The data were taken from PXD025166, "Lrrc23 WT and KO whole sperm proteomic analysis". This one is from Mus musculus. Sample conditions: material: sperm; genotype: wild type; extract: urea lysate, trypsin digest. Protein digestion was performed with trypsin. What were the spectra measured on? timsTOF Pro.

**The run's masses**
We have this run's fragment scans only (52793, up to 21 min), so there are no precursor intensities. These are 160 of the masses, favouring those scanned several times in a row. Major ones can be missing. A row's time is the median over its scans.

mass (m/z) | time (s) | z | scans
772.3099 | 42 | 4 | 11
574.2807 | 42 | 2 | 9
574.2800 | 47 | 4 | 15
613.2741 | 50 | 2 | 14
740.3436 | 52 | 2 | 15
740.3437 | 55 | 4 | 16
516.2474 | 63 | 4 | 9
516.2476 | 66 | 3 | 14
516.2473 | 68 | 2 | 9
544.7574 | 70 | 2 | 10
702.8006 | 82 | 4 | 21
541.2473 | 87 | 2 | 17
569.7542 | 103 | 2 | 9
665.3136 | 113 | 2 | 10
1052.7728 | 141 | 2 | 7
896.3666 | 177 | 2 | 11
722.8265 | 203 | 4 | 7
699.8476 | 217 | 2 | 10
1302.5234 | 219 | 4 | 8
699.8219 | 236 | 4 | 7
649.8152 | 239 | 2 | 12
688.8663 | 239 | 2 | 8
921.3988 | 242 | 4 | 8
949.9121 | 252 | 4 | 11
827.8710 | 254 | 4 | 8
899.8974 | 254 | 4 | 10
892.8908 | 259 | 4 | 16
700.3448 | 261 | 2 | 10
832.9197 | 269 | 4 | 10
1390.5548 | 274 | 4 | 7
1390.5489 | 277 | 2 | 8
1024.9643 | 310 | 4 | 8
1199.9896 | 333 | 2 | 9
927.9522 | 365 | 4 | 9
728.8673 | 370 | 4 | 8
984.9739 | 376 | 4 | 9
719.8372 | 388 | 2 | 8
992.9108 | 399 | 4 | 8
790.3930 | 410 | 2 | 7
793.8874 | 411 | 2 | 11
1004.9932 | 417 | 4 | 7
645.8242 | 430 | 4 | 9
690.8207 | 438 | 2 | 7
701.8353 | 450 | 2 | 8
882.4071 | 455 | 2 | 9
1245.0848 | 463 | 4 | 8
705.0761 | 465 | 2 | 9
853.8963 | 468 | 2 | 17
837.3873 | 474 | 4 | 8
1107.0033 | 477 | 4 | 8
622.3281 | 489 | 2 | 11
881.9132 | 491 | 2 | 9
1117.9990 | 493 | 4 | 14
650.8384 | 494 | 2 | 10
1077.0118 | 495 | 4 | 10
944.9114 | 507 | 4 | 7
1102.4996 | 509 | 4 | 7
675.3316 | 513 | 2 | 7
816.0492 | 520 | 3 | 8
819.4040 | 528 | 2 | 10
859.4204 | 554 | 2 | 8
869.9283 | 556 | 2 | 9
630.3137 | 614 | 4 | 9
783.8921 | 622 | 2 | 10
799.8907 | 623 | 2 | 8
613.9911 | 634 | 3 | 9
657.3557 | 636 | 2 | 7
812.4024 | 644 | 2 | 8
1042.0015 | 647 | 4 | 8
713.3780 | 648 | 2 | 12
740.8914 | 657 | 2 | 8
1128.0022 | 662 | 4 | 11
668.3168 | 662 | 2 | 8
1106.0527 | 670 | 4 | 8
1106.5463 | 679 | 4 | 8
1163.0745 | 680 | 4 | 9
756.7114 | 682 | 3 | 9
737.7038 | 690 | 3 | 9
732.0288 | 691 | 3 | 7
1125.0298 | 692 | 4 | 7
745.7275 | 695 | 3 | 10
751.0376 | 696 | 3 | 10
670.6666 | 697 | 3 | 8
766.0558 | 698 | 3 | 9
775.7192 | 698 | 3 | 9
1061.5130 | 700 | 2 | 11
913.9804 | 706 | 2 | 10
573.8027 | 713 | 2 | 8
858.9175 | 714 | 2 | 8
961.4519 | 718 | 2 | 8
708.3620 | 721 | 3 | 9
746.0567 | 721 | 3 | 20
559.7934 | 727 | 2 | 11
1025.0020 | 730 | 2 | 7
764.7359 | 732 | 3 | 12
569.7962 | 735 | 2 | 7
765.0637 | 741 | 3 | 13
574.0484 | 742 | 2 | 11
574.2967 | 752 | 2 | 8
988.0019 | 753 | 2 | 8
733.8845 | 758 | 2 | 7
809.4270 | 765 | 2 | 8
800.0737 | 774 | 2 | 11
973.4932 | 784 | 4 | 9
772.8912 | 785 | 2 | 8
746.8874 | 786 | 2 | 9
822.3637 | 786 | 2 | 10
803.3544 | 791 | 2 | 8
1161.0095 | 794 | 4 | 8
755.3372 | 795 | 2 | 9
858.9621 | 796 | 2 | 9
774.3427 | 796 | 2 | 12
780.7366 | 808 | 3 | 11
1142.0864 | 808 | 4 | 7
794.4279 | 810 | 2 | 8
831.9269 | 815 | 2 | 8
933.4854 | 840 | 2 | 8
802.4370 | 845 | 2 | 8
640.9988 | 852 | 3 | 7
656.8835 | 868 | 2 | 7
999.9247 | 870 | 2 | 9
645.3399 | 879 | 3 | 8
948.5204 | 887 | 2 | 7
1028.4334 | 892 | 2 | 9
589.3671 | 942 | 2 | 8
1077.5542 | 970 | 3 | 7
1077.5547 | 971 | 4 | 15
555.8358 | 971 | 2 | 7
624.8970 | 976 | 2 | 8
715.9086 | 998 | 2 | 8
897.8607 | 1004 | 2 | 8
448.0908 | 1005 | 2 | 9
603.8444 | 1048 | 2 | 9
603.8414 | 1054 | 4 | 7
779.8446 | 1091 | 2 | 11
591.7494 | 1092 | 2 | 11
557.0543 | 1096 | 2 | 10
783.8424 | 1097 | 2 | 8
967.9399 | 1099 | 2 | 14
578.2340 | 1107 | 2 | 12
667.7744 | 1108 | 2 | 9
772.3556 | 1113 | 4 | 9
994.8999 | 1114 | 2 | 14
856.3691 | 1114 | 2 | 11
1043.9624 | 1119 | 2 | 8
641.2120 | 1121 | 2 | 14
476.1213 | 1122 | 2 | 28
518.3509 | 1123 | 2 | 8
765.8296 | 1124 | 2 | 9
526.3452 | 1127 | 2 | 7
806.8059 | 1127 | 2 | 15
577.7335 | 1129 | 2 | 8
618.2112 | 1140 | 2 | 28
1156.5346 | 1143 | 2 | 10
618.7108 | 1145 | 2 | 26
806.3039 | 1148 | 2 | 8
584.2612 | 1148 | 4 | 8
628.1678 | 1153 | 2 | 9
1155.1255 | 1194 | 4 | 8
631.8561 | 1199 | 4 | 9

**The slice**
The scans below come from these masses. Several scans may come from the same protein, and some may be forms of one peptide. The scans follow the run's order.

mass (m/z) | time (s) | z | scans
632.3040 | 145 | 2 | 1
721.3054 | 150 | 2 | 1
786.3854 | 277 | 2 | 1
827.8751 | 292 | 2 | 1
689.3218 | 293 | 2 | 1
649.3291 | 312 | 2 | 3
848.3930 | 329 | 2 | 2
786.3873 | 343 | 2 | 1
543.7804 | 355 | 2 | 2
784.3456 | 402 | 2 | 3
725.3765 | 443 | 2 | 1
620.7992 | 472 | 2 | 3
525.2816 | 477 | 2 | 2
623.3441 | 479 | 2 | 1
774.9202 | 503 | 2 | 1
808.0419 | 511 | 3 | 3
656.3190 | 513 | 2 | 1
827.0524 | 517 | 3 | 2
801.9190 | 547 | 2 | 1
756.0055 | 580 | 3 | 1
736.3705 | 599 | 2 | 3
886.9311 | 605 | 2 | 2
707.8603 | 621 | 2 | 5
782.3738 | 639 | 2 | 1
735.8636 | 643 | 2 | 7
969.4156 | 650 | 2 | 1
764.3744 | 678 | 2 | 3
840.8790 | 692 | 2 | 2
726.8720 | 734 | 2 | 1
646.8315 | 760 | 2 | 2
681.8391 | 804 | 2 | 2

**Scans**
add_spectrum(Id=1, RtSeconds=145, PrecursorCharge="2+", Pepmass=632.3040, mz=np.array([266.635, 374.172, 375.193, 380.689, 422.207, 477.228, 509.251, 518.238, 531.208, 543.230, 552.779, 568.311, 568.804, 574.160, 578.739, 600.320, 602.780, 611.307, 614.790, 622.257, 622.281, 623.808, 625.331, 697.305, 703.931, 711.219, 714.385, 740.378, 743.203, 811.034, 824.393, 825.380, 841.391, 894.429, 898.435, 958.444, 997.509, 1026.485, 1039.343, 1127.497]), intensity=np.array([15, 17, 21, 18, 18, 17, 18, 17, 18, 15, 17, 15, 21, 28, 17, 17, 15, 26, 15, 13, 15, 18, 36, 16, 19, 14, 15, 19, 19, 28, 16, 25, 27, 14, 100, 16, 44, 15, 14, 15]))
Identified fragments: 625.331 is y5, 740.378 is y6 +D, 898.435 is y8 +GT, 997.509 is y9 +V, 824.393 is y7-NH3
Ranked matches: {"EHVGTDH[+57.0215]LGNK": "25%", "EHVGTD[+57.0215]HLGNK": "10%"}
Too few site-determining ions to place the modification firmly.

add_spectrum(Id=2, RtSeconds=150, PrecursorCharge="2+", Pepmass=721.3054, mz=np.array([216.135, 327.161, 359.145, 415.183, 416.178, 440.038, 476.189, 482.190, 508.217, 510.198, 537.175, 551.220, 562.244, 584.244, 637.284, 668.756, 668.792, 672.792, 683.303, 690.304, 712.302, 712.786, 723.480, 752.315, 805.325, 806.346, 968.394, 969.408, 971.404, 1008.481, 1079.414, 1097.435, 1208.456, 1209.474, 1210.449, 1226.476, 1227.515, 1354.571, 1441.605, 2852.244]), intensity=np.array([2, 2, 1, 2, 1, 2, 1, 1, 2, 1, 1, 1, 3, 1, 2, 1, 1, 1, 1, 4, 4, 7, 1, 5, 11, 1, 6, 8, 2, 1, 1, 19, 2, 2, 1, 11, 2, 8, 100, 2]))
Identified fragments: 562.244 is y4, 690.304 is y5 +Q, 805.325 is y6 +D, 968.394 is y7 +Y, 1097.435 is y8 +E, 1226.476 is y9 +E, 1354.571 is y10 +K, 216.135 is b2 +SK, 637.284 is b5 +EEY, 752.315 is b6 +D, 416.178 is y3-NH3, 476.189 is y7-NH3++, 1079.414 is y8-H2O, 1208.456 is y9-H2O, 668.792 is y10-H2O++, 327.161 is b3-H2O, 712.302 is precursor-H2O++, 712.786 is precursor-NH3++, 1441.605 is precursor
Ranked matches: {"SKEEYDQEEER": "99%"}

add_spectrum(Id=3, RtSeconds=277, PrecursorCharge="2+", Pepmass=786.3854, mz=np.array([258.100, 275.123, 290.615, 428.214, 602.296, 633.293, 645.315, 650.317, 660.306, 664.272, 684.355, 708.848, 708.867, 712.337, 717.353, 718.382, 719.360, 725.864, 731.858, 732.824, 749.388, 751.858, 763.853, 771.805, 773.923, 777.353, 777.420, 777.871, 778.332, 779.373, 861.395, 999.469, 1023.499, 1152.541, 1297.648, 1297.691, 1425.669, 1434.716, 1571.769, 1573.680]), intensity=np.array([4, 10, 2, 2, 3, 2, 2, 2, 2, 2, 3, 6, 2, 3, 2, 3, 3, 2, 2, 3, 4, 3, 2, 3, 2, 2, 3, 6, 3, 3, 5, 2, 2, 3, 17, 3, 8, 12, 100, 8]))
Identified fragments: 1297.648 is y11, 1434.716 is y12 +H, 275.123 is b2 +HH, 633.293 is b5 +PNF, 861.395 is b7 +LD, 1425.669 is b12, 708.848 is y12-H2O++, 777.871 is precursor-NH3++, 1571.769 is precursor, 428.214 is internal INAE
Ranked matches: {"HHPNFLDHINAEK": "90%"}

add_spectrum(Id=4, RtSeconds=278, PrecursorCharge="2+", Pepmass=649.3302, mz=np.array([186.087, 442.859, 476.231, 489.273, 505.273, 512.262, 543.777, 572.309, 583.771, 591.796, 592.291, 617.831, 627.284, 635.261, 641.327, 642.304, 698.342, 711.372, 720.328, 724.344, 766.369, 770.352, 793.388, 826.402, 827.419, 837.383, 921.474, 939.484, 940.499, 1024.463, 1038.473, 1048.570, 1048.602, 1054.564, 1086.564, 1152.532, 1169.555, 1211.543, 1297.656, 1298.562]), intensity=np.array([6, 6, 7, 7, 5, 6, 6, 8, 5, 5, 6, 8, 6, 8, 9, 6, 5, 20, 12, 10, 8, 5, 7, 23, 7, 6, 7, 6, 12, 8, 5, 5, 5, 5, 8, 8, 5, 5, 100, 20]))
Identified fragments: 711.372 is y6, 826.402 is y7 +D, 939.484 is y8 +L, 1086.564 is y9 +F, 543.777 is y9++, 724.344 is b6, 476.231 is b8++ +IN, 921.474 is y8-H2O, 591.796 is y10-H2O++, 592.291 is y10-NH3++
Ranked matches: {"PNFLDHINAEK": "99%"}

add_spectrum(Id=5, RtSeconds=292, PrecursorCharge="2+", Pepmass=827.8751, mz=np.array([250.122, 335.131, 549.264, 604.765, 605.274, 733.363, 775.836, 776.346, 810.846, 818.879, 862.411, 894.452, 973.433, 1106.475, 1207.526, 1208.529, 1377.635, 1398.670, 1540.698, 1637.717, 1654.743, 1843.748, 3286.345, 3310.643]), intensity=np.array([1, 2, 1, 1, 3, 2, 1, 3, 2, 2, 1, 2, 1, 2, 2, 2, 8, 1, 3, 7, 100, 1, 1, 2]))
Identified fragments: 605.274 is y5, 733.363 is y6 +K, 862.411 is y7 +E, 1106.475 is y9 +DE, 1207.526 is y10 +T, 1377.635 is y12 +GL, 1540.698 is y13 +Y, 335.131 is b3 +NYG, 549.264 is b5 +LT, 973.433 is y8-H2O, 250.122 is a2, 818.879 is precursor-H2O++, 1654.743 is precursor, 1208.529 is y10 isotope
Ranked matches: {"NYGLTDEEKAEEEK": "99%"}

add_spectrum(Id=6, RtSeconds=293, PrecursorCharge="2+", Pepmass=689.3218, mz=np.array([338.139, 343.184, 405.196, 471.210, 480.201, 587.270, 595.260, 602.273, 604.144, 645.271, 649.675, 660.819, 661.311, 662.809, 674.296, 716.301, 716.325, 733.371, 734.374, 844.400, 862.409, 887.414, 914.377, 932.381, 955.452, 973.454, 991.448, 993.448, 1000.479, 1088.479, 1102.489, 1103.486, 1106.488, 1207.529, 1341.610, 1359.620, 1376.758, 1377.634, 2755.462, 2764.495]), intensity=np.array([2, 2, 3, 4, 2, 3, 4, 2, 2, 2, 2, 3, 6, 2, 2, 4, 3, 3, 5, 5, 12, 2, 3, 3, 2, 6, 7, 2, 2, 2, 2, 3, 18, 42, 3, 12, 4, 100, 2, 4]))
Against scan 5, this peptide measures about 277.11 Da lighter. The peaks in common include scan 5's y6, y7, y9 and y10.
Identified fragments: 405.196 is y3 +EEK, 733.371 is y6 +KAE, 862.409 is y7 +E, 991.448 is y8 +E, 1106.488 is y9 +D, 1207.529 is y10 +T, 660.819 is y11++ +L, 645.271 is b6, 844.400 is b8 +KA, 973.454 is b9 +E, 1102.489 is b10 +E, 587.270 is y5-H2O, 1088.479 is y9-H2O, 595.260 is y10-H2O++, 1377.634 is precursor
Ranked matches: {"GLTDEEKAEEEK": "99%"}

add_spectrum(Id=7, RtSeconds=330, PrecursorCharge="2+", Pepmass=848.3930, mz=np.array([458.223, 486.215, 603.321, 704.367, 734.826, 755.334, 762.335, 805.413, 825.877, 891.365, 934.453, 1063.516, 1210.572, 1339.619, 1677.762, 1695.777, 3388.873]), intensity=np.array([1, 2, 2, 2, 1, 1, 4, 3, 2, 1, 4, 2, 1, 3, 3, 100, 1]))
Identified fragments: 603.321 is y5, 704.367 is y6 +T, 805.413 is y7 +T, 934.453 is y8 +E, 1063.516 is y9 +E, 1210.572 is y10 +F, 1339.619 is y11 +E, 734.826 is y12++ +E, 486.215 is b4, 762.335 is b6 +FE, 891.365 is b7 +E, 458.223 is a4, 1695.777 is precursor
Ranked matches: {"[+57.0215]-LGEEFEETTADNRK": "70%"}

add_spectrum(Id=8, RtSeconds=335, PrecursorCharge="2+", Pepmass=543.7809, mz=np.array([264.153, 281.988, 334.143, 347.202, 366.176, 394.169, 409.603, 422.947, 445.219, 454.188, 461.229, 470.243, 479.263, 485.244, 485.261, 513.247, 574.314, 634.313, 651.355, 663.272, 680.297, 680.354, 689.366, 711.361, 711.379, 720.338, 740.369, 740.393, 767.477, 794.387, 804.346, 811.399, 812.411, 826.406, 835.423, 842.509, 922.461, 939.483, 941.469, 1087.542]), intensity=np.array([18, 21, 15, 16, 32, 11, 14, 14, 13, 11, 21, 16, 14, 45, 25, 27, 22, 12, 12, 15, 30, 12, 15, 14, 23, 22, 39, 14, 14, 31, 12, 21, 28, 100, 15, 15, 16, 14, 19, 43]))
Against scan 4, this peptide measures about 211.10 Da lighter. Recurring here: scan 4's y6, y7 and y8. Shifted by that mass: scan 4's b6 to 513.247 (b4 here).
Identified fragments: 461.229 is y4, 574.314 is y5 +I, 711.379 is y6 +H, 826.406 is y7 +D, 939.483 is y8 +L, 470.243 is y8++, 513.247 is b4, 740.369 is b6 +IN, 811.399 is b7 +A, 922.461 is y8-NH3, 794.387 is b7-NH3, 485.244 is a4, 366.176 is internal LDH
Ranked matches: {"FLDHINAEK": "99%"}

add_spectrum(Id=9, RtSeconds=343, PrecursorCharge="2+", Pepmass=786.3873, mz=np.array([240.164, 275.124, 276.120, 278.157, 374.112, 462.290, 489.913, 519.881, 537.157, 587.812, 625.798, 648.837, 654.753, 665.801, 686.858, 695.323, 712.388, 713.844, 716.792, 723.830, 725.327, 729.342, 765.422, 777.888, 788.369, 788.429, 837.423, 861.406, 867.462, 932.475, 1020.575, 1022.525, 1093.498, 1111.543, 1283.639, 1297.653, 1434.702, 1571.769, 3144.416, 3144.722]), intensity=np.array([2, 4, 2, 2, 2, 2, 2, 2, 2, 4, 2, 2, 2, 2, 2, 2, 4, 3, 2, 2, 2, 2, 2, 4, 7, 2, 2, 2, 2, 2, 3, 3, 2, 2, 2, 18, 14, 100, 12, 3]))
The same precursor as scan 3. Shared peaks include that scan's b2, b7, y11 and y12.
Identified fragments: 1297.653 is y11, 1434.702 is y12 +H, 275.124 is b2 +HH, 861.406 is b7, 1111.543 is b9 +HI, 729.342 is b6-NH3, 777.888 is precursor-NH3++, 1571.769 is precursor
Ranked matches: {"HHPNFLDHINAEK": "90%"}

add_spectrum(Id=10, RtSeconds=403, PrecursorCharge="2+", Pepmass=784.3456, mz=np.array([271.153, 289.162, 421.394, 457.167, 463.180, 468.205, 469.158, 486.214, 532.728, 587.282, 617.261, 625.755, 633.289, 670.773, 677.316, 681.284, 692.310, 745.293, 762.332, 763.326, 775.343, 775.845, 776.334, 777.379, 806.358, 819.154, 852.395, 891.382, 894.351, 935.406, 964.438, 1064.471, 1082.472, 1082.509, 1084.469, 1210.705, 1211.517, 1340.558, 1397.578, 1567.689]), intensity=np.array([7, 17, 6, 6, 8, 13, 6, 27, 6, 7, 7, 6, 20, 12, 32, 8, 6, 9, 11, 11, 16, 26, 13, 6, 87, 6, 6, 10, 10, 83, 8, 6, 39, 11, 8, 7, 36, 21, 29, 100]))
Identified fragments: 289.162 is y2 +NR, 677.316 is y6, 806.358 is y7 +E, 935.406 is y8 +E, 468.205 is y8++, 1082.472 is y9 +F, 1211.517 is y10 +E, 1340.558 is y11 +E, 670.773 is y11++, 1397.578 is y12 +G, 486.214 is b4, 633.289 is b5 +F, 762.332 is b6 +E, 891.382 is b7 +E, 271.153 is y2-H2O, 1064.471 is y9-H2O, 532.728 is y9-H2O++, 775.343 is precursor-H2O++, 775.845 is precursor-NH3++, 1567.689 is precursor, 463.180 is internal GEEF
Ranked matches: {"[+57.0215]-LGEEFEETTADNR": "85%"}

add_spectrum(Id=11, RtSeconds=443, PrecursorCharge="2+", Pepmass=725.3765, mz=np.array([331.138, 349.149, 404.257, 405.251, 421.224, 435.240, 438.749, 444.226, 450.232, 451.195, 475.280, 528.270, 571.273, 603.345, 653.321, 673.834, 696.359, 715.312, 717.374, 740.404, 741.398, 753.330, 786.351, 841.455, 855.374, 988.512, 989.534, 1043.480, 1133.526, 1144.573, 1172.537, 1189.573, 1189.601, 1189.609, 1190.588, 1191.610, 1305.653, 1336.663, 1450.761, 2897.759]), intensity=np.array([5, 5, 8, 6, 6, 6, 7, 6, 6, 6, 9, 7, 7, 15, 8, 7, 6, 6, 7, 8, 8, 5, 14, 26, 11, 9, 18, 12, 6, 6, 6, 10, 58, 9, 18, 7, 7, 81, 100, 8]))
Identified fragments: 404.257 is y4, 475.280 is y5 +A, 603.345 is y6 +Q, 740.404 is y7 +H, 841.455 is y8 +T, 421.224 is y8++, 988.512 is y9 +F, 1189.601 is y12 +GGS, 1336.663 is y13 +F, 1133.526 is b11, 444.226 is b5-H2O, 349.149 is internal FGGS
Ranked matches: {"LFGGSFTHQASVAK": "99%"}

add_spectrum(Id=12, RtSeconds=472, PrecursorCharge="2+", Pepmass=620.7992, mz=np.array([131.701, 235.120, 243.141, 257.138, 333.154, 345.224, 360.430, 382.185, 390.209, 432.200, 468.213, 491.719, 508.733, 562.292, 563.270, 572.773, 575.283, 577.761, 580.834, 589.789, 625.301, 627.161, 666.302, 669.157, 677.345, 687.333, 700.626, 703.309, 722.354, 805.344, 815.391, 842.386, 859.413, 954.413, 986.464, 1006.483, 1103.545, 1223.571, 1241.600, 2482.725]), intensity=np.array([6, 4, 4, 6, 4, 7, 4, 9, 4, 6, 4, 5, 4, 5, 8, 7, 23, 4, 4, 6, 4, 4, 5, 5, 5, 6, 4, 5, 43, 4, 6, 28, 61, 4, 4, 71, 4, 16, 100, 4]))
Identified fragments: 390.209 is y3 +TNR, 575.283 is y5 +GQ, 722.354 is y6 +F, 859.413 is y7 +H, 1006.483 is y8 +F, 235.120 is b2 +PH, 382.185 is b3 +F, 666.302 is b5 +HF, 842.386 is y7-NH3, 563.270 is y9-H2O++, 468.213 is b8-NH3++, 333.154 is internal FGQ, 432.200 is internal FHF
Ranked matches: {"PHFHFGQTNR": "99%"}

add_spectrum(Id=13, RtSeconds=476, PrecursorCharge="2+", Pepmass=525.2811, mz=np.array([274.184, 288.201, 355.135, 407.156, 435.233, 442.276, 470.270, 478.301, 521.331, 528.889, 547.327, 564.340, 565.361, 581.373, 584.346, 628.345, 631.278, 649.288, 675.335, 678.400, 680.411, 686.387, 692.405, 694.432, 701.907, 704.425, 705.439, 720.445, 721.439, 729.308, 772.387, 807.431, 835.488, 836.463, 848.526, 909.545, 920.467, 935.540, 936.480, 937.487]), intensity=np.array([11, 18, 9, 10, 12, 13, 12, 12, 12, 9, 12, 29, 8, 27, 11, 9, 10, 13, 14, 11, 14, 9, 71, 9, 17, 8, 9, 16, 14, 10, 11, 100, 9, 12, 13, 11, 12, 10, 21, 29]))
Identified fragments: 288.201 is y2 +IR, 564.340 is y4 +YI, 692.405 is y5 +Q, 807.431 is y6 +D, 936.480 is y7 +E, 649.288 is b5, 547.327 is y4-NH3, 631.278 is b5-H2O, 407.156 is internal DQY
Ranked matches: {"LEDQYIIR": "99%"}

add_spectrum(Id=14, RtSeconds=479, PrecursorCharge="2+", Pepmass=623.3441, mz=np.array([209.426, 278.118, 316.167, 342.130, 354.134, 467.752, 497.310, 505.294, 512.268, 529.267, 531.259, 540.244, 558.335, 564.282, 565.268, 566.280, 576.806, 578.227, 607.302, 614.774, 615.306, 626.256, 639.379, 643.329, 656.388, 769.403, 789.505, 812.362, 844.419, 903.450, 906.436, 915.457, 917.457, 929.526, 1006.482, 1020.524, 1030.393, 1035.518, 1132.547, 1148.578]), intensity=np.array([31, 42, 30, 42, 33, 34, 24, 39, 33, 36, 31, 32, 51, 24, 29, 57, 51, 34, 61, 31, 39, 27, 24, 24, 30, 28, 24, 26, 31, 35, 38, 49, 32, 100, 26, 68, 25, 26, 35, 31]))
Identified fragments: 929.526 is y9, 531.259 is b4, 844.419 is b7 +IAE, 915.457 is b8 +A
Ranked matches: {"M[+57.0215]KDVIAEAIAK": "35%"}

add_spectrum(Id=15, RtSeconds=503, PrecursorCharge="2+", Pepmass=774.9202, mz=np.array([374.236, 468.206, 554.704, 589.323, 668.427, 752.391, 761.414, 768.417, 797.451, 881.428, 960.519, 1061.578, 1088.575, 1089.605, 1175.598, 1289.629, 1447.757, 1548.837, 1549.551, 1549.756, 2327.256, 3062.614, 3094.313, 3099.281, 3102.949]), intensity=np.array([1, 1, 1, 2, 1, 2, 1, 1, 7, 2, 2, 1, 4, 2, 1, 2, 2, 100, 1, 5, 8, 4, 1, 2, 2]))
Identified fragments: 374.236 is y3 +NIK, 589.323 is y5 +QS, 752.391 is y6 +Y, 881.428 is y7 +E, 797.451 is b6, 960.519 is b7 +Y, 1088.575 is b8 +Q, 1175.598 is b9 +S, 1289.629 is b10 +N, 1089.605 is y9-H2O, 1548.837 is precursor
Ranked matches: {"[+57.0215]-RVELIEYQSNIK": "60%", "RVE[+57.0215]LIEYQSNIK": "5%"}
Too few site-determining ions to place the modification firmly.

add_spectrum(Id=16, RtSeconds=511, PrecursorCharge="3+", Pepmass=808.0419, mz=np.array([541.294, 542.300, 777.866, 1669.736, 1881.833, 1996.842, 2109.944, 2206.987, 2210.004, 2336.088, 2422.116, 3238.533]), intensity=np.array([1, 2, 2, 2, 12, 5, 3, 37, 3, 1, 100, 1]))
Identified fragments: 777.866 is y12++, 1669.736 is y13 +D, 1881.833 is y15 +PD, 1996.842 is y16 +D, 2109.944 is y17 +L, 2206.987 is y18 +P, 541.294 is b5, 2422.116 is precursor
Ranked matches: {"SKPLDPDDNEVPFTEEDYRR": "90%"}

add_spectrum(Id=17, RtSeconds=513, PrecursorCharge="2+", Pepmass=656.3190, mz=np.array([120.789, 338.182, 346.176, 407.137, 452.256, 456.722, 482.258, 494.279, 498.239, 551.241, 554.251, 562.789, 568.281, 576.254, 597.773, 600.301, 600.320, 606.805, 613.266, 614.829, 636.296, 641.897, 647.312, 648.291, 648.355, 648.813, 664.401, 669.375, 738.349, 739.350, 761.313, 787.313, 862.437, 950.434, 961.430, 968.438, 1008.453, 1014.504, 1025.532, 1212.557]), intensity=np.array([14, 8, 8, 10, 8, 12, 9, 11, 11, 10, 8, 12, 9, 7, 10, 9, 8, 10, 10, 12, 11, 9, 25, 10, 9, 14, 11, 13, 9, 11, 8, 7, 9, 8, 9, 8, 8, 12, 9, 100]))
Identified fragments: 494.279 is y3 +YRR, 738.349 is y5 +ED, 968.438 is y7 +TE, 1212.557 is y9 +PF, 950.434 is y7-H2O, 597.773 is y9-H2O++, 647.312 is precursor-H2O++, 346.176 is internal PFT
Ranked matches: {"VPFTEEDYRR": "25%"}

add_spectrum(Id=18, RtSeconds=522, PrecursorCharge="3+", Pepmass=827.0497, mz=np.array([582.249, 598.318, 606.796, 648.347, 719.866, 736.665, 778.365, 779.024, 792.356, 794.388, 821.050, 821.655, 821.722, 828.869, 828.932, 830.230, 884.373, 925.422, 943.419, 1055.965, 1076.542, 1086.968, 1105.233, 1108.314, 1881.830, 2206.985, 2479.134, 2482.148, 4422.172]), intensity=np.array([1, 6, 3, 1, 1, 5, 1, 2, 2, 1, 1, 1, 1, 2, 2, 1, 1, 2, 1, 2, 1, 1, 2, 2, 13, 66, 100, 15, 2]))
Identified fragments: 606.796 is y9++, 1881.830 is y15, 2206.985 is y18 +PLD, 598.318 is b5, 925.422 is b8 +PDD, 884.373 is y14-NH3++, 821.050 is precursor-H2O+++, 2479.134 is precursor
Ranked matches: {"[+57.0215]-SKPLDPDDNEVPFTEEDYRR": "35%"}

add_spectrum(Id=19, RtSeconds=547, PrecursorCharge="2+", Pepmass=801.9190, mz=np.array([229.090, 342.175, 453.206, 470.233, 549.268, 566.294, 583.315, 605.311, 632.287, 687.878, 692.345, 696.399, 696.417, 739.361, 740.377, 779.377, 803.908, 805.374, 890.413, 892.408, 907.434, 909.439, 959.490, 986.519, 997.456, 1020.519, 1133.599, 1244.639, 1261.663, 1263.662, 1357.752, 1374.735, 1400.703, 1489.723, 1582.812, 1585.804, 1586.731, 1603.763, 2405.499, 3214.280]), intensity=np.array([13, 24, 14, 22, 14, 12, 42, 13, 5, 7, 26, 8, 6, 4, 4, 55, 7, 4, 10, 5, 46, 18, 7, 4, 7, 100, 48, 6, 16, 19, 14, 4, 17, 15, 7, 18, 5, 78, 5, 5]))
Identified fragments: 605.311 is y5, 692.345 is y6 +S, 779.377 is y7 +S, 907.434 is y8 +Q, 1020.519 is y9 +I, 1133.599 is y10 +I, 1261.663 is y11 +Q, 1374.735 is y12 +L, 687.878 is y12++, 229.090 is b2 +NN, 342.175 is b3 +L, 470.233 is b4 +Q, 583.315 is b5 +I, 696.399 is b6 +I, 890.413 is y8-NH3, 1244.639 is y11-NH3, 453.206 is b4-NH3, 566.294 is b5-NH3
Ranked matches: {"NNLQIIQSSSEIEK": "99%"}

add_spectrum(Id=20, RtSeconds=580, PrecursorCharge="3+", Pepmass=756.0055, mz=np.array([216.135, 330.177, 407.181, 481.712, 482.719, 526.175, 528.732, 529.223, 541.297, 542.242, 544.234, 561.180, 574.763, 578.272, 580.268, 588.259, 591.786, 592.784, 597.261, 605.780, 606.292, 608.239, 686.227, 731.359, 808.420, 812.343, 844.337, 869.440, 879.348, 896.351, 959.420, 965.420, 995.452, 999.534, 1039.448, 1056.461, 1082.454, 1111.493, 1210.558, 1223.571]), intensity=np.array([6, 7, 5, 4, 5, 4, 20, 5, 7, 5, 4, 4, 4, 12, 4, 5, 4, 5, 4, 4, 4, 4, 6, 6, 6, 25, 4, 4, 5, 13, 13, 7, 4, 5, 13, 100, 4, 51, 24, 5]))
Identified fragments: 812.343 is y6, 959.420 is y7 +F, 1056.461 is y8 +P, 528.732 is y8++, 578.272 is y9++ +V, 216.135 is b2 +SK, 541.297 is b5 +PLD, 1111.493 is b10, 1210.558 is b11 +V, 605.780 is b11++, 1039.448 is y8-NH3, 965.420 is b9-NH3, 482.719 is b9-H2O++, 597.261 is b11-NH3++
Ranked matches: {"SKPLDPDDNEVPFTEEDYR": "90%"}

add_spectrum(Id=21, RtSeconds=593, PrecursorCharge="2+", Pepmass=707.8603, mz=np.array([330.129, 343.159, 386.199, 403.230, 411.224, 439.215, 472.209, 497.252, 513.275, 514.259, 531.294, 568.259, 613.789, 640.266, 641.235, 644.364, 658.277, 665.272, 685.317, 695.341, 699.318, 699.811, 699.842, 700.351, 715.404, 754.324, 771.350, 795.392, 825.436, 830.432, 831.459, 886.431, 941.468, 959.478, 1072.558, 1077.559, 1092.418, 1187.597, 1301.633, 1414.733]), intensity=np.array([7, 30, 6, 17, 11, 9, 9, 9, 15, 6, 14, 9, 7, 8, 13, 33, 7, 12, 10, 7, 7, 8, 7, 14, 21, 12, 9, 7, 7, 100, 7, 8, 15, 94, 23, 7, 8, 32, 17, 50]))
Identified fragments: 959.478 is y8, 1072.558 is y9 +I, 1187.597 is y10 +D, 1301.633 is y11 +N, 343.159 is b3 +IND, 941.468 is y8-H2O, 439.215 is b4-NH3, 795.392 is b7-H2O
Ranked matches: {"INDILDENEALR": "90%"}

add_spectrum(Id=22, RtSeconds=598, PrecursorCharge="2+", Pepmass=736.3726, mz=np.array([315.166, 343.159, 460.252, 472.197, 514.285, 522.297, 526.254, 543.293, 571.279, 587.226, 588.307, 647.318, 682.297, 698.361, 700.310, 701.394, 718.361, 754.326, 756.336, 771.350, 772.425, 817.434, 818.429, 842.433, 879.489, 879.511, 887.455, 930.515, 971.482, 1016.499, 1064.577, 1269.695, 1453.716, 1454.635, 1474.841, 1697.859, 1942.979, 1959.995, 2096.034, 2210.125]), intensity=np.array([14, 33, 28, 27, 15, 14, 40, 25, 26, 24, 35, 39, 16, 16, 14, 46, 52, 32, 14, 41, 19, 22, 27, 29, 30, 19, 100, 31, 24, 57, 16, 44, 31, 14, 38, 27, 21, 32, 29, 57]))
Identified fragments: 1016.499 is y8, 343.159 is b3 +IND, 771.350 is y6-NH3, 315.166 is a3
Ranked matches: {"INDILDE[+57.0215]NEALR": "15%", "INDILDENE[+57.0215]ALR": "15%", "INDILD[+57.0215]ENEALR": "10%"}
Too few site-determining ions to place the modification firmly.

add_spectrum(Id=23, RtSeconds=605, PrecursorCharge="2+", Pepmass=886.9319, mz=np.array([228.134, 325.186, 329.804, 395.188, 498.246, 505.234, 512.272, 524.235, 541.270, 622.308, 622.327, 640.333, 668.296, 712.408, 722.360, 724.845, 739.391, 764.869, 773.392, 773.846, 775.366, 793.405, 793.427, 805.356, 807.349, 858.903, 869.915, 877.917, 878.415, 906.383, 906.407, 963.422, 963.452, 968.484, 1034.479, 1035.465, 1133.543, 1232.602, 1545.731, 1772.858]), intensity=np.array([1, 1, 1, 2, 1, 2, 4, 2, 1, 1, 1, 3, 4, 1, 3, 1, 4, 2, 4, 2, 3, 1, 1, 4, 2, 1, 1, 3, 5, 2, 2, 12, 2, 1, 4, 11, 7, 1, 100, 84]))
Identified fragments: 505.234 is y4, 668.296 is y5 +Y, 805.356 is y6 +H, 906.407 is y7 +T, 963.422 is y8 +G, 1034.479 is y9 +A, 1133.543 is y10 +V, 1232.602 is y11 +V, 724.845 is y13++ +ES, 1545.731 is y14 +P, 228.134 is b2 +NL, 325.186 is b3 +P, 541.270 is b5 +ES, 640.333 is b6 +V, 739.391 is b7 +V, 764.869 is y14-NH3++, 524.235 is b5-NH3, 622.327 is b6-H2O, 722.360 is b7-NH3, 793.405 is b8-NH3, 877.917 is precursor-H2O++, 878.415 is precursor-NH3++, 1772.858 is precursor, 512.272 is internal PESVV
Ranked matches: {"NLPESVVAGTHYSQDR": "99%"}

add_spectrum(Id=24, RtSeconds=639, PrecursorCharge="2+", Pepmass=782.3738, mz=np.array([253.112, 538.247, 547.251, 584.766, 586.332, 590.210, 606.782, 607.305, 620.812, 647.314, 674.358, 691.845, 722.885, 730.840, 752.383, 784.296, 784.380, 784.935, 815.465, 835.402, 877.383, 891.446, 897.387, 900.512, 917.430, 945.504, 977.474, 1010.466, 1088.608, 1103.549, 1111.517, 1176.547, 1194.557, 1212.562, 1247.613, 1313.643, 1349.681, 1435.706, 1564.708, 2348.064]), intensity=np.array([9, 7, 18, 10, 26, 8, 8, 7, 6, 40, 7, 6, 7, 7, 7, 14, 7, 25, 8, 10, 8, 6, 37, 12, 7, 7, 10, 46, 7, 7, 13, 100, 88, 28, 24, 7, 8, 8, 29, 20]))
Identified fragments: 253.112 is y2 +AY, 1103.549 is y10, 590.210 is b5, 784.296 is b7 +HG, 897.387 is b8 +L, 1010.466 is b9 +L, 1111.517 is b10 +T, 1212.562 is b11 +T, 606.782 is b11++, 691.845 is b13++ +VA, 547.251 is b10-H2O++, 1194.557 is b11-H2O, 647.314 is b12-H2O++
Ranked matches: {"C[+57.0215]VNSEHGLLTTVAY": "90%"}

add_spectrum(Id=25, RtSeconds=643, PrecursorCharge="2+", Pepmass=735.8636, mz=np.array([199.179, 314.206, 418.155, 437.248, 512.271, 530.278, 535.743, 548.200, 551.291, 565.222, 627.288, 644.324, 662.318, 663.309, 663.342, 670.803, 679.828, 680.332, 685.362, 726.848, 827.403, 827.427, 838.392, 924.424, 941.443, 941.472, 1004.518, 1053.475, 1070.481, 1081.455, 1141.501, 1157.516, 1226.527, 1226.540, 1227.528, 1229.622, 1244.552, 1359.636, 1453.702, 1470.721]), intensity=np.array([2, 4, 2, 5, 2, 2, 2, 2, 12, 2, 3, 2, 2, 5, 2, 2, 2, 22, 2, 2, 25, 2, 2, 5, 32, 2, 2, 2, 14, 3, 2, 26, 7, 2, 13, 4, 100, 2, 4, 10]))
Identified fragments: 437.248 is y3 +YVR, 551.291 is y4 +N, 680.332 is y5 +E, 827.403 is y6 +F, 941.443 is y7 +N, 1070.481 is y8 +E, 535.743 is y8++, 1157.516 is y9 +S, 1244.552 is y10 +S, 314.206 is b3 +LIS, 530.278 is b5 +SE, 644.324 is b6 +N, 662.318 is y5-H2O, 663.309 is y5-NH3, 924.424 is y7-NH3, 1226.540 is y10-H2O, 1227.528 is y10-NH3, 670.803 is y11-NH3++, 512.271 is b5-H2O, 199.179 is a2, 726.848 is precursor-H2O++, 1470.721 is precursor, 418.155 is internal SSEN
Ranked matches: {"LISSENFENYVR": "99%"}

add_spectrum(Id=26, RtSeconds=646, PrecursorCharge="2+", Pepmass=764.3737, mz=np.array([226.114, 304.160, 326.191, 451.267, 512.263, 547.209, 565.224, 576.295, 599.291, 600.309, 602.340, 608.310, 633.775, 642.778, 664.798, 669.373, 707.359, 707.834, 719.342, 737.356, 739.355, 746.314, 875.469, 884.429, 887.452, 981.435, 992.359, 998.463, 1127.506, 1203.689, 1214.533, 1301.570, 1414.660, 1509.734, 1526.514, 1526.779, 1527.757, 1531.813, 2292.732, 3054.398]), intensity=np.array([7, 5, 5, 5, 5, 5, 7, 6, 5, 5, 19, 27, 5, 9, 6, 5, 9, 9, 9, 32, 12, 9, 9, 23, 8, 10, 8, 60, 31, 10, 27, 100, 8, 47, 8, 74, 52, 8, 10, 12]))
Identified fragments: -
Ranked matches: unknown

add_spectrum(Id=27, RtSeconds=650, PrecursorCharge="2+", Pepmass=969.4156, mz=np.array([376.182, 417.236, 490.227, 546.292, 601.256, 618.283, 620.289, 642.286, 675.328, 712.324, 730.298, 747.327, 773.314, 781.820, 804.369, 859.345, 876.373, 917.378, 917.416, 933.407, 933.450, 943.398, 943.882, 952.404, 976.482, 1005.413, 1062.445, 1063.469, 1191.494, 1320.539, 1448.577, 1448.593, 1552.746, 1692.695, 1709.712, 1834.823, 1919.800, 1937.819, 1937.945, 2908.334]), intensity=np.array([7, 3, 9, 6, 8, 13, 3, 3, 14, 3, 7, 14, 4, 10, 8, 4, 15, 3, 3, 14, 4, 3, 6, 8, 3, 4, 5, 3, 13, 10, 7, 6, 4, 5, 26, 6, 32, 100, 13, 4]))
Identified fragments: 417.236 is y3 +EIR, 546.292 is y4 +E, 675.328 is y5 +E, 804.369 is y6 +E, 933.407 is y7 +E, 1062.445 is y8 +E, 1191.494 is y9 +E, 1320.539 is y10 +E, 1448.593 is y11 +Q, 781.820 is y12++ +N, 1709.712 is y13 +F, 376.182 is b3 +DLF, 490.227 is b4 +N, 618.283 is b5 +Q, 747.327 is b6 +E, 876.373 is b7 +E, 1005.413 is b8 +E, 773.314 is y12-NH3++, 1692.695 is y13-NH3, 601.256 is b5-NH3, 730.298 is b6-NH3, 859.345 is b7-NH3, 1937.819 is precursor
Ranked matches: {"DLFNQEEEEEEEEIR": "99%"}

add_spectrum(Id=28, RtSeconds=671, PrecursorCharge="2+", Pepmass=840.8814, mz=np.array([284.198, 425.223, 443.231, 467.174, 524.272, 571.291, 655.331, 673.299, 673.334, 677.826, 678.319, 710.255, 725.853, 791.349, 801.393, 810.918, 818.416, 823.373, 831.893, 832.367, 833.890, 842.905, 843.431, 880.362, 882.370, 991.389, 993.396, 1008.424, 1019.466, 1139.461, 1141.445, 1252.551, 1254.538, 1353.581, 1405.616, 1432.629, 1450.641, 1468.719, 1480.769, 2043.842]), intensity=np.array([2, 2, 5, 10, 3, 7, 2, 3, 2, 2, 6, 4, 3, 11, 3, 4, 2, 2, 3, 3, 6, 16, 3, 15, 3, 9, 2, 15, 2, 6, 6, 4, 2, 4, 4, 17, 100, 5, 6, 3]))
Identified fragments: 467.174 is y3 +C[+57.0215]C[+57.0215]K, 710.255 is y5 +NE, 880.362 is y7 +GL, 1008.424 is y8 +Q, 1139.461 is y9 +M, 1252.551 is y10 +L, 1353.581 is y11 +T, 1450.641 is y12 +P, 791.349 is y13++ +M, 673.334 is b6, 801.393 is b7 +Q, 991.389 is y8-NH3, 1432.629 is y12-H2O, 655.331 is b6-H2O, 831.893 is precursor-H2O++, 832.367 is precursor-NH3++, 443.231 is internal MPTL, 571.291 is internal PTLMQ
Ranked matches: {"VMPTLMQGLNEC[+57.0215]C[+57.0215]K": "99%"}

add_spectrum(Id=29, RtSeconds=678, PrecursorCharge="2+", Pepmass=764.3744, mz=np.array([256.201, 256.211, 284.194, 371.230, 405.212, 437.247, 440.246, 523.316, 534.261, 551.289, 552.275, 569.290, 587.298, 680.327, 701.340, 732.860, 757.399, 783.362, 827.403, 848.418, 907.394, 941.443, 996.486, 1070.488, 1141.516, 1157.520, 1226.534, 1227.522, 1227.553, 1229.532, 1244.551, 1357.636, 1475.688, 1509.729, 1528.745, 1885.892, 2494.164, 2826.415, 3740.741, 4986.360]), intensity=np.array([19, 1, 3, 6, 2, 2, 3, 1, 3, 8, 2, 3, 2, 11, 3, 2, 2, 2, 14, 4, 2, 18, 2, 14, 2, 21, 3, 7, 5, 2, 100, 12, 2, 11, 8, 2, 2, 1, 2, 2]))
Against scan 25, this peptide measures about 57.02 Da heavier. Recurring here: that scan's y3, y4, y5, y6, y7, y8, y9 and y10. Shifted by that mass: scan 25's b3 to 371.230, b5 to 587.298, b6 to 701.340.
Identified fragments: 437.247 is y3 +YVR, 551.289 is y4 +N, 680.327 is y5 +E, 827.403 is y6 +F, 941.443 is y7 +N, 1070.488 is y8 +E, 1157.520 is y9 +S, 1244.551 is y10 +S, 1357.636 is y11 +I, 284.194 is b2 +[+57.0215]-LI, 371.230 is b3 +S, 587.298 is b5 +SE, 701.340 is b6 +N, 848.418 is b7 +F, 534.261 is y4-NH3, 1226.534 is y10-H2O, 1227.522 is y10-NH3, 440.246 is b4-H2O, 569.290 is b5-H2O, 256.201 is a2
Ranked matches: {"[+57.0215]-LISSENFENYVR": "80%"}

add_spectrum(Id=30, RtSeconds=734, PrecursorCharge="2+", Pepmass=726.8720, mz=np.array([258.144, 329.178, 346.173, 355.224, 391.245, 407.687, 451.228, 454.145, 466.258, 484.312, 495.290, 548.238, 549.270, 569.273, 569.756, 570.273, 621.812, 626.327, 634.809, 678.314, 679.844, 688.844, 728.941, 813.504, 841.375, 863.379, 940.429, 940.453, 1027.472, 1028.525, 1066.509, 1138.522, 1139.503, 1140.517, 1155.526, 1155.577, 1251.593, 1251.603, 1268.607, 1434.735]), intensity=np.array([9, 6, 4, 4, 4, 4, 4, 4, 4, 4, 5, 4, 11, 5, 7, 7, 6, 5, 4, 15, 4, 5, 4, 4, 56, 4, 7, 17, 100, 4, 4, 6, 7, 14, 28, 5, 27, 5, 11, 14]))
Identified fragments: 549.270 is y4, 678.314 is y5 +E, 841.375 is y6 +Y, 940.453 is y7 +V, 1027.472 is y8 +S, 1155.526 is y9 +Q, 1268.607 is y10 +L, 634.809 is y10++, 258.144 is y2-H2O, 1138.522 is y9-NH3, 569.273 is y9-H2O++, 569.756 is y9-NH3++, 1251.593 is y10-NH3, 495.290 is b5-H2O
Ranked matches: {"AILQSVYEC[+57.0215]IEK": "99%"}

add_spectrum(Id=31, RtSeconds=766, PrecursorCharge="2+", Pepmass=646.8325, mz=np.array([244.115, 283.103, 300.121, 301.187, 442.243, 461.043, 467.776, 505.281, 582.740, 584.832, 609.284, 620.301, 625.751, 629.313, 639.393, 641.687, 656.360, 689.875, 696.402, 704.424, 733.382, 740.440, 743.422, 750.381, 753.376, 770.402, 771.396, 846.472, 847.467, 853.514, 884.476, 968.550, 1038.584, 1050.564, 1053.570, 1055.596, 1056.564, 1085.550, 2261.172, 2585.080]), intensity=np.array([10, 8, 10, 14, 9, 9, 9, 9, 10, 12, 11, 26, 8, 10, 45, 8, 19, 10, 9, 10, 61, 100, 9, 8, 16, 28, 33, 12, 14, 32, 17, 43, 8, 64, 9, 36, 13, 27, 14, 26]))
Identified fragments: -
Ranked matches: unidentified

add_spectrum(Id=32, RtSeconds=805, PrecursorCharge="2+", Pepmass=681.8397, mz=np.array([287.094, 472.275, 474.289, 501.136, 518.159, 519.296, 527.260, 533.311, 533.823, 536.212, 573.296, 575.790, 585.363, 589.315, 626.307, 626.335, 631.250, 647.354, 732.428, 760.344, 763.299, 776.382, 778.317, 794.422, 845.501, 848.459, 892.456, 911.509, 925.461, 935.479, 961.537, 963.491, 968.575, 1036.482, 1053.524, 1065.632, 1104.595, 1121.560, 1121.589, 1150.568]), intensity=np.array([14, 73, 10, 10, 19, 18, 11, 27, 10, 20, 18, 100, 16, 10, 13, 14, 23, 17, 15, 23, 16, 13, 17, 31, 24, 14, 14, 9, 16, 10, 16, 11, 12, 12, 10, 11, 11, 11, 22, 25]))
Identified fragments: 472.275 is y4, 585.363 is y5 +I, 732.428 is y6 +F, 518.159 is b4, 631.250 is b5 +L, 778.317 is b6 +F, 501.136 is b4-NH3, 536.212 is internal C[+57.0215]DLF
Ranked matches: {"[+57.0215]-NAC[+57.0215]DLFIPLDK": "35%"}

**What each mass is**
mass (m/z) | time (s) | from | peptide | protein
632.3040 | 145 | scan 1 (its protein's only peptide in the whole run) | EHVGTDH[+57.0215]LGNK (only a guess) | Ndufaf2, if the peptide is right (rests on one peptide)
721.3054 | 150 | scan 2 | SKEEYDQEEER | Cfap36
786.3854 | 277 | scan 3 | HHPNFLDHINAEK | Ak7
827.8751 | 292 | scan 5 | NYGLTDEEKAEEEK | Ak7
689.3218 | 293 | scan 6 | GLTDEEKAEEEK | Ak7
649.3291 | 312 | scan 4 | PNFLDHINAEK | Ak7
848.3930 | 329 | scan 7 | [+57.0215]-LGEEFEETTADNRK (uncertain) | Fabp9, if the peptide is right
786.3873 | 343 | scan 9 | HHPNFLDHINAEK | Ak7
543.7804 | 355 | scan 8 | FLDHINAEK | Ak7
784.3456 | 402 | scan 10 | [+57.0215]-LGEEFEETTADNR | Fabp9
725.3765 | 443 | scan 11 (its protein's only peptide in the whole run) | LFGGSFTHQASVAK | Tpp1 (rests on one peptide)
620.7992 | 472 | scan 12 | PHFHFGQTNR | Eef1g
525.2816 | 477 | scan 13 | LEDQYIIR | Ak7
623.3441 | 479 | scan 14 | M[+57.0215]KDVIAEAIAK (only a guess) | Ak7, if the peptide is right
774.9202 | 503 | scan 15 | [+57.0215]-RVELIEYQSNIK (uncertain) | Shcbp1l, if the peptide is right
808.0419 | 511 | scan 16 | SKPLDPDDNEVPFTEEDYRR | Ak7
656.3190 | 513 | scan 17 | VPFTEEDYRR (only a guess) | Ak7, if the peptide is right
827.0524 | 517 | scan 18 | [+57.0215]-SKPLDPDDNEVPFTEEDYRR (only a guess) | Ak7, if the peptide is right
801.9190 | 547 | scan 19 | NNLQIIQSSSEIEK | Gykl1
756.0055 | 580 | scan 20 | SKPLDPDDNEVPFTEEDYR | Ak7
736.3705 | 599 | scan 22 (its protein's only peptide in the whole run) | INDILDE[+57.0215]NEALR (only a guess) | Cep290, if the peptide is right (rests on one peptide)
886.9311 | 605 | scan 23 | NLPESVVAGTHYSQDR | Ak7
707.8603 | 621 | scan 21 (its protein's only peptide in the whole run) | INDILDENEALR | Cep290 (rests on one peptide)
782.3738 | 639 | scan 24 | C[+57.0215]VNSEHGLLTTVAY | Gykl1
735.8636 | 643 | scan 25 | LISSENFENYVR | Fabp9
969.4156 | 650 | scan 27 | DLFNQEEEEEEEEIR | Ak7
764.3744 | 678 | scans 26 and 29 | [+57.0215]-LISSENFENYVR (uncertain) | Fabp9, if the peptide is right
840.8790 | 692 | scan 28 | VMPTLMQGLNEC[+57.0215]C[+57.0215]K | Ak7
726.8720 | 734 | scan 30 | AILQSVYEC[+57.0215]IEK | Gykl1
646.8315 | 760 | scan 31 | unknown | -
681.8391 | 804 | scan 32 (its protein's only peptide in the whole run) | [+57.0215]-NAC[+57.0215]DLFIPLDK (only a guess) | Pex11b, if the peptide is right (rests on one peptide)

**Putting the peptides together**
- Scans 3, 4, 5, 6, 8, 9, 13, 16, 20, 23, 27 and 28: 11 peptides of Adenylate kinase 7 (Ak7, Q9D2H2). These scans cover residues 52-71, 74-86, 346-353, 383-397, 428-443, 501-514 and 579-592 of its 614 residues. Scans 14, 17 and 18 may belong here too.
- Scans 10 and 25: 2 peptides of Fatty acid-binding protein 9 (Fabp9, O08716). These scans cover residues 11-22 and 67-79 of its 132 residues. Scans 7 and 29 may belong here too.
- Scans 19, 24 and 30: 3 peptides of glycerol kinase (Gykl1, Q8C635). These scans cover residues 59-70, 293-306 and 334-347 of its 549 residues.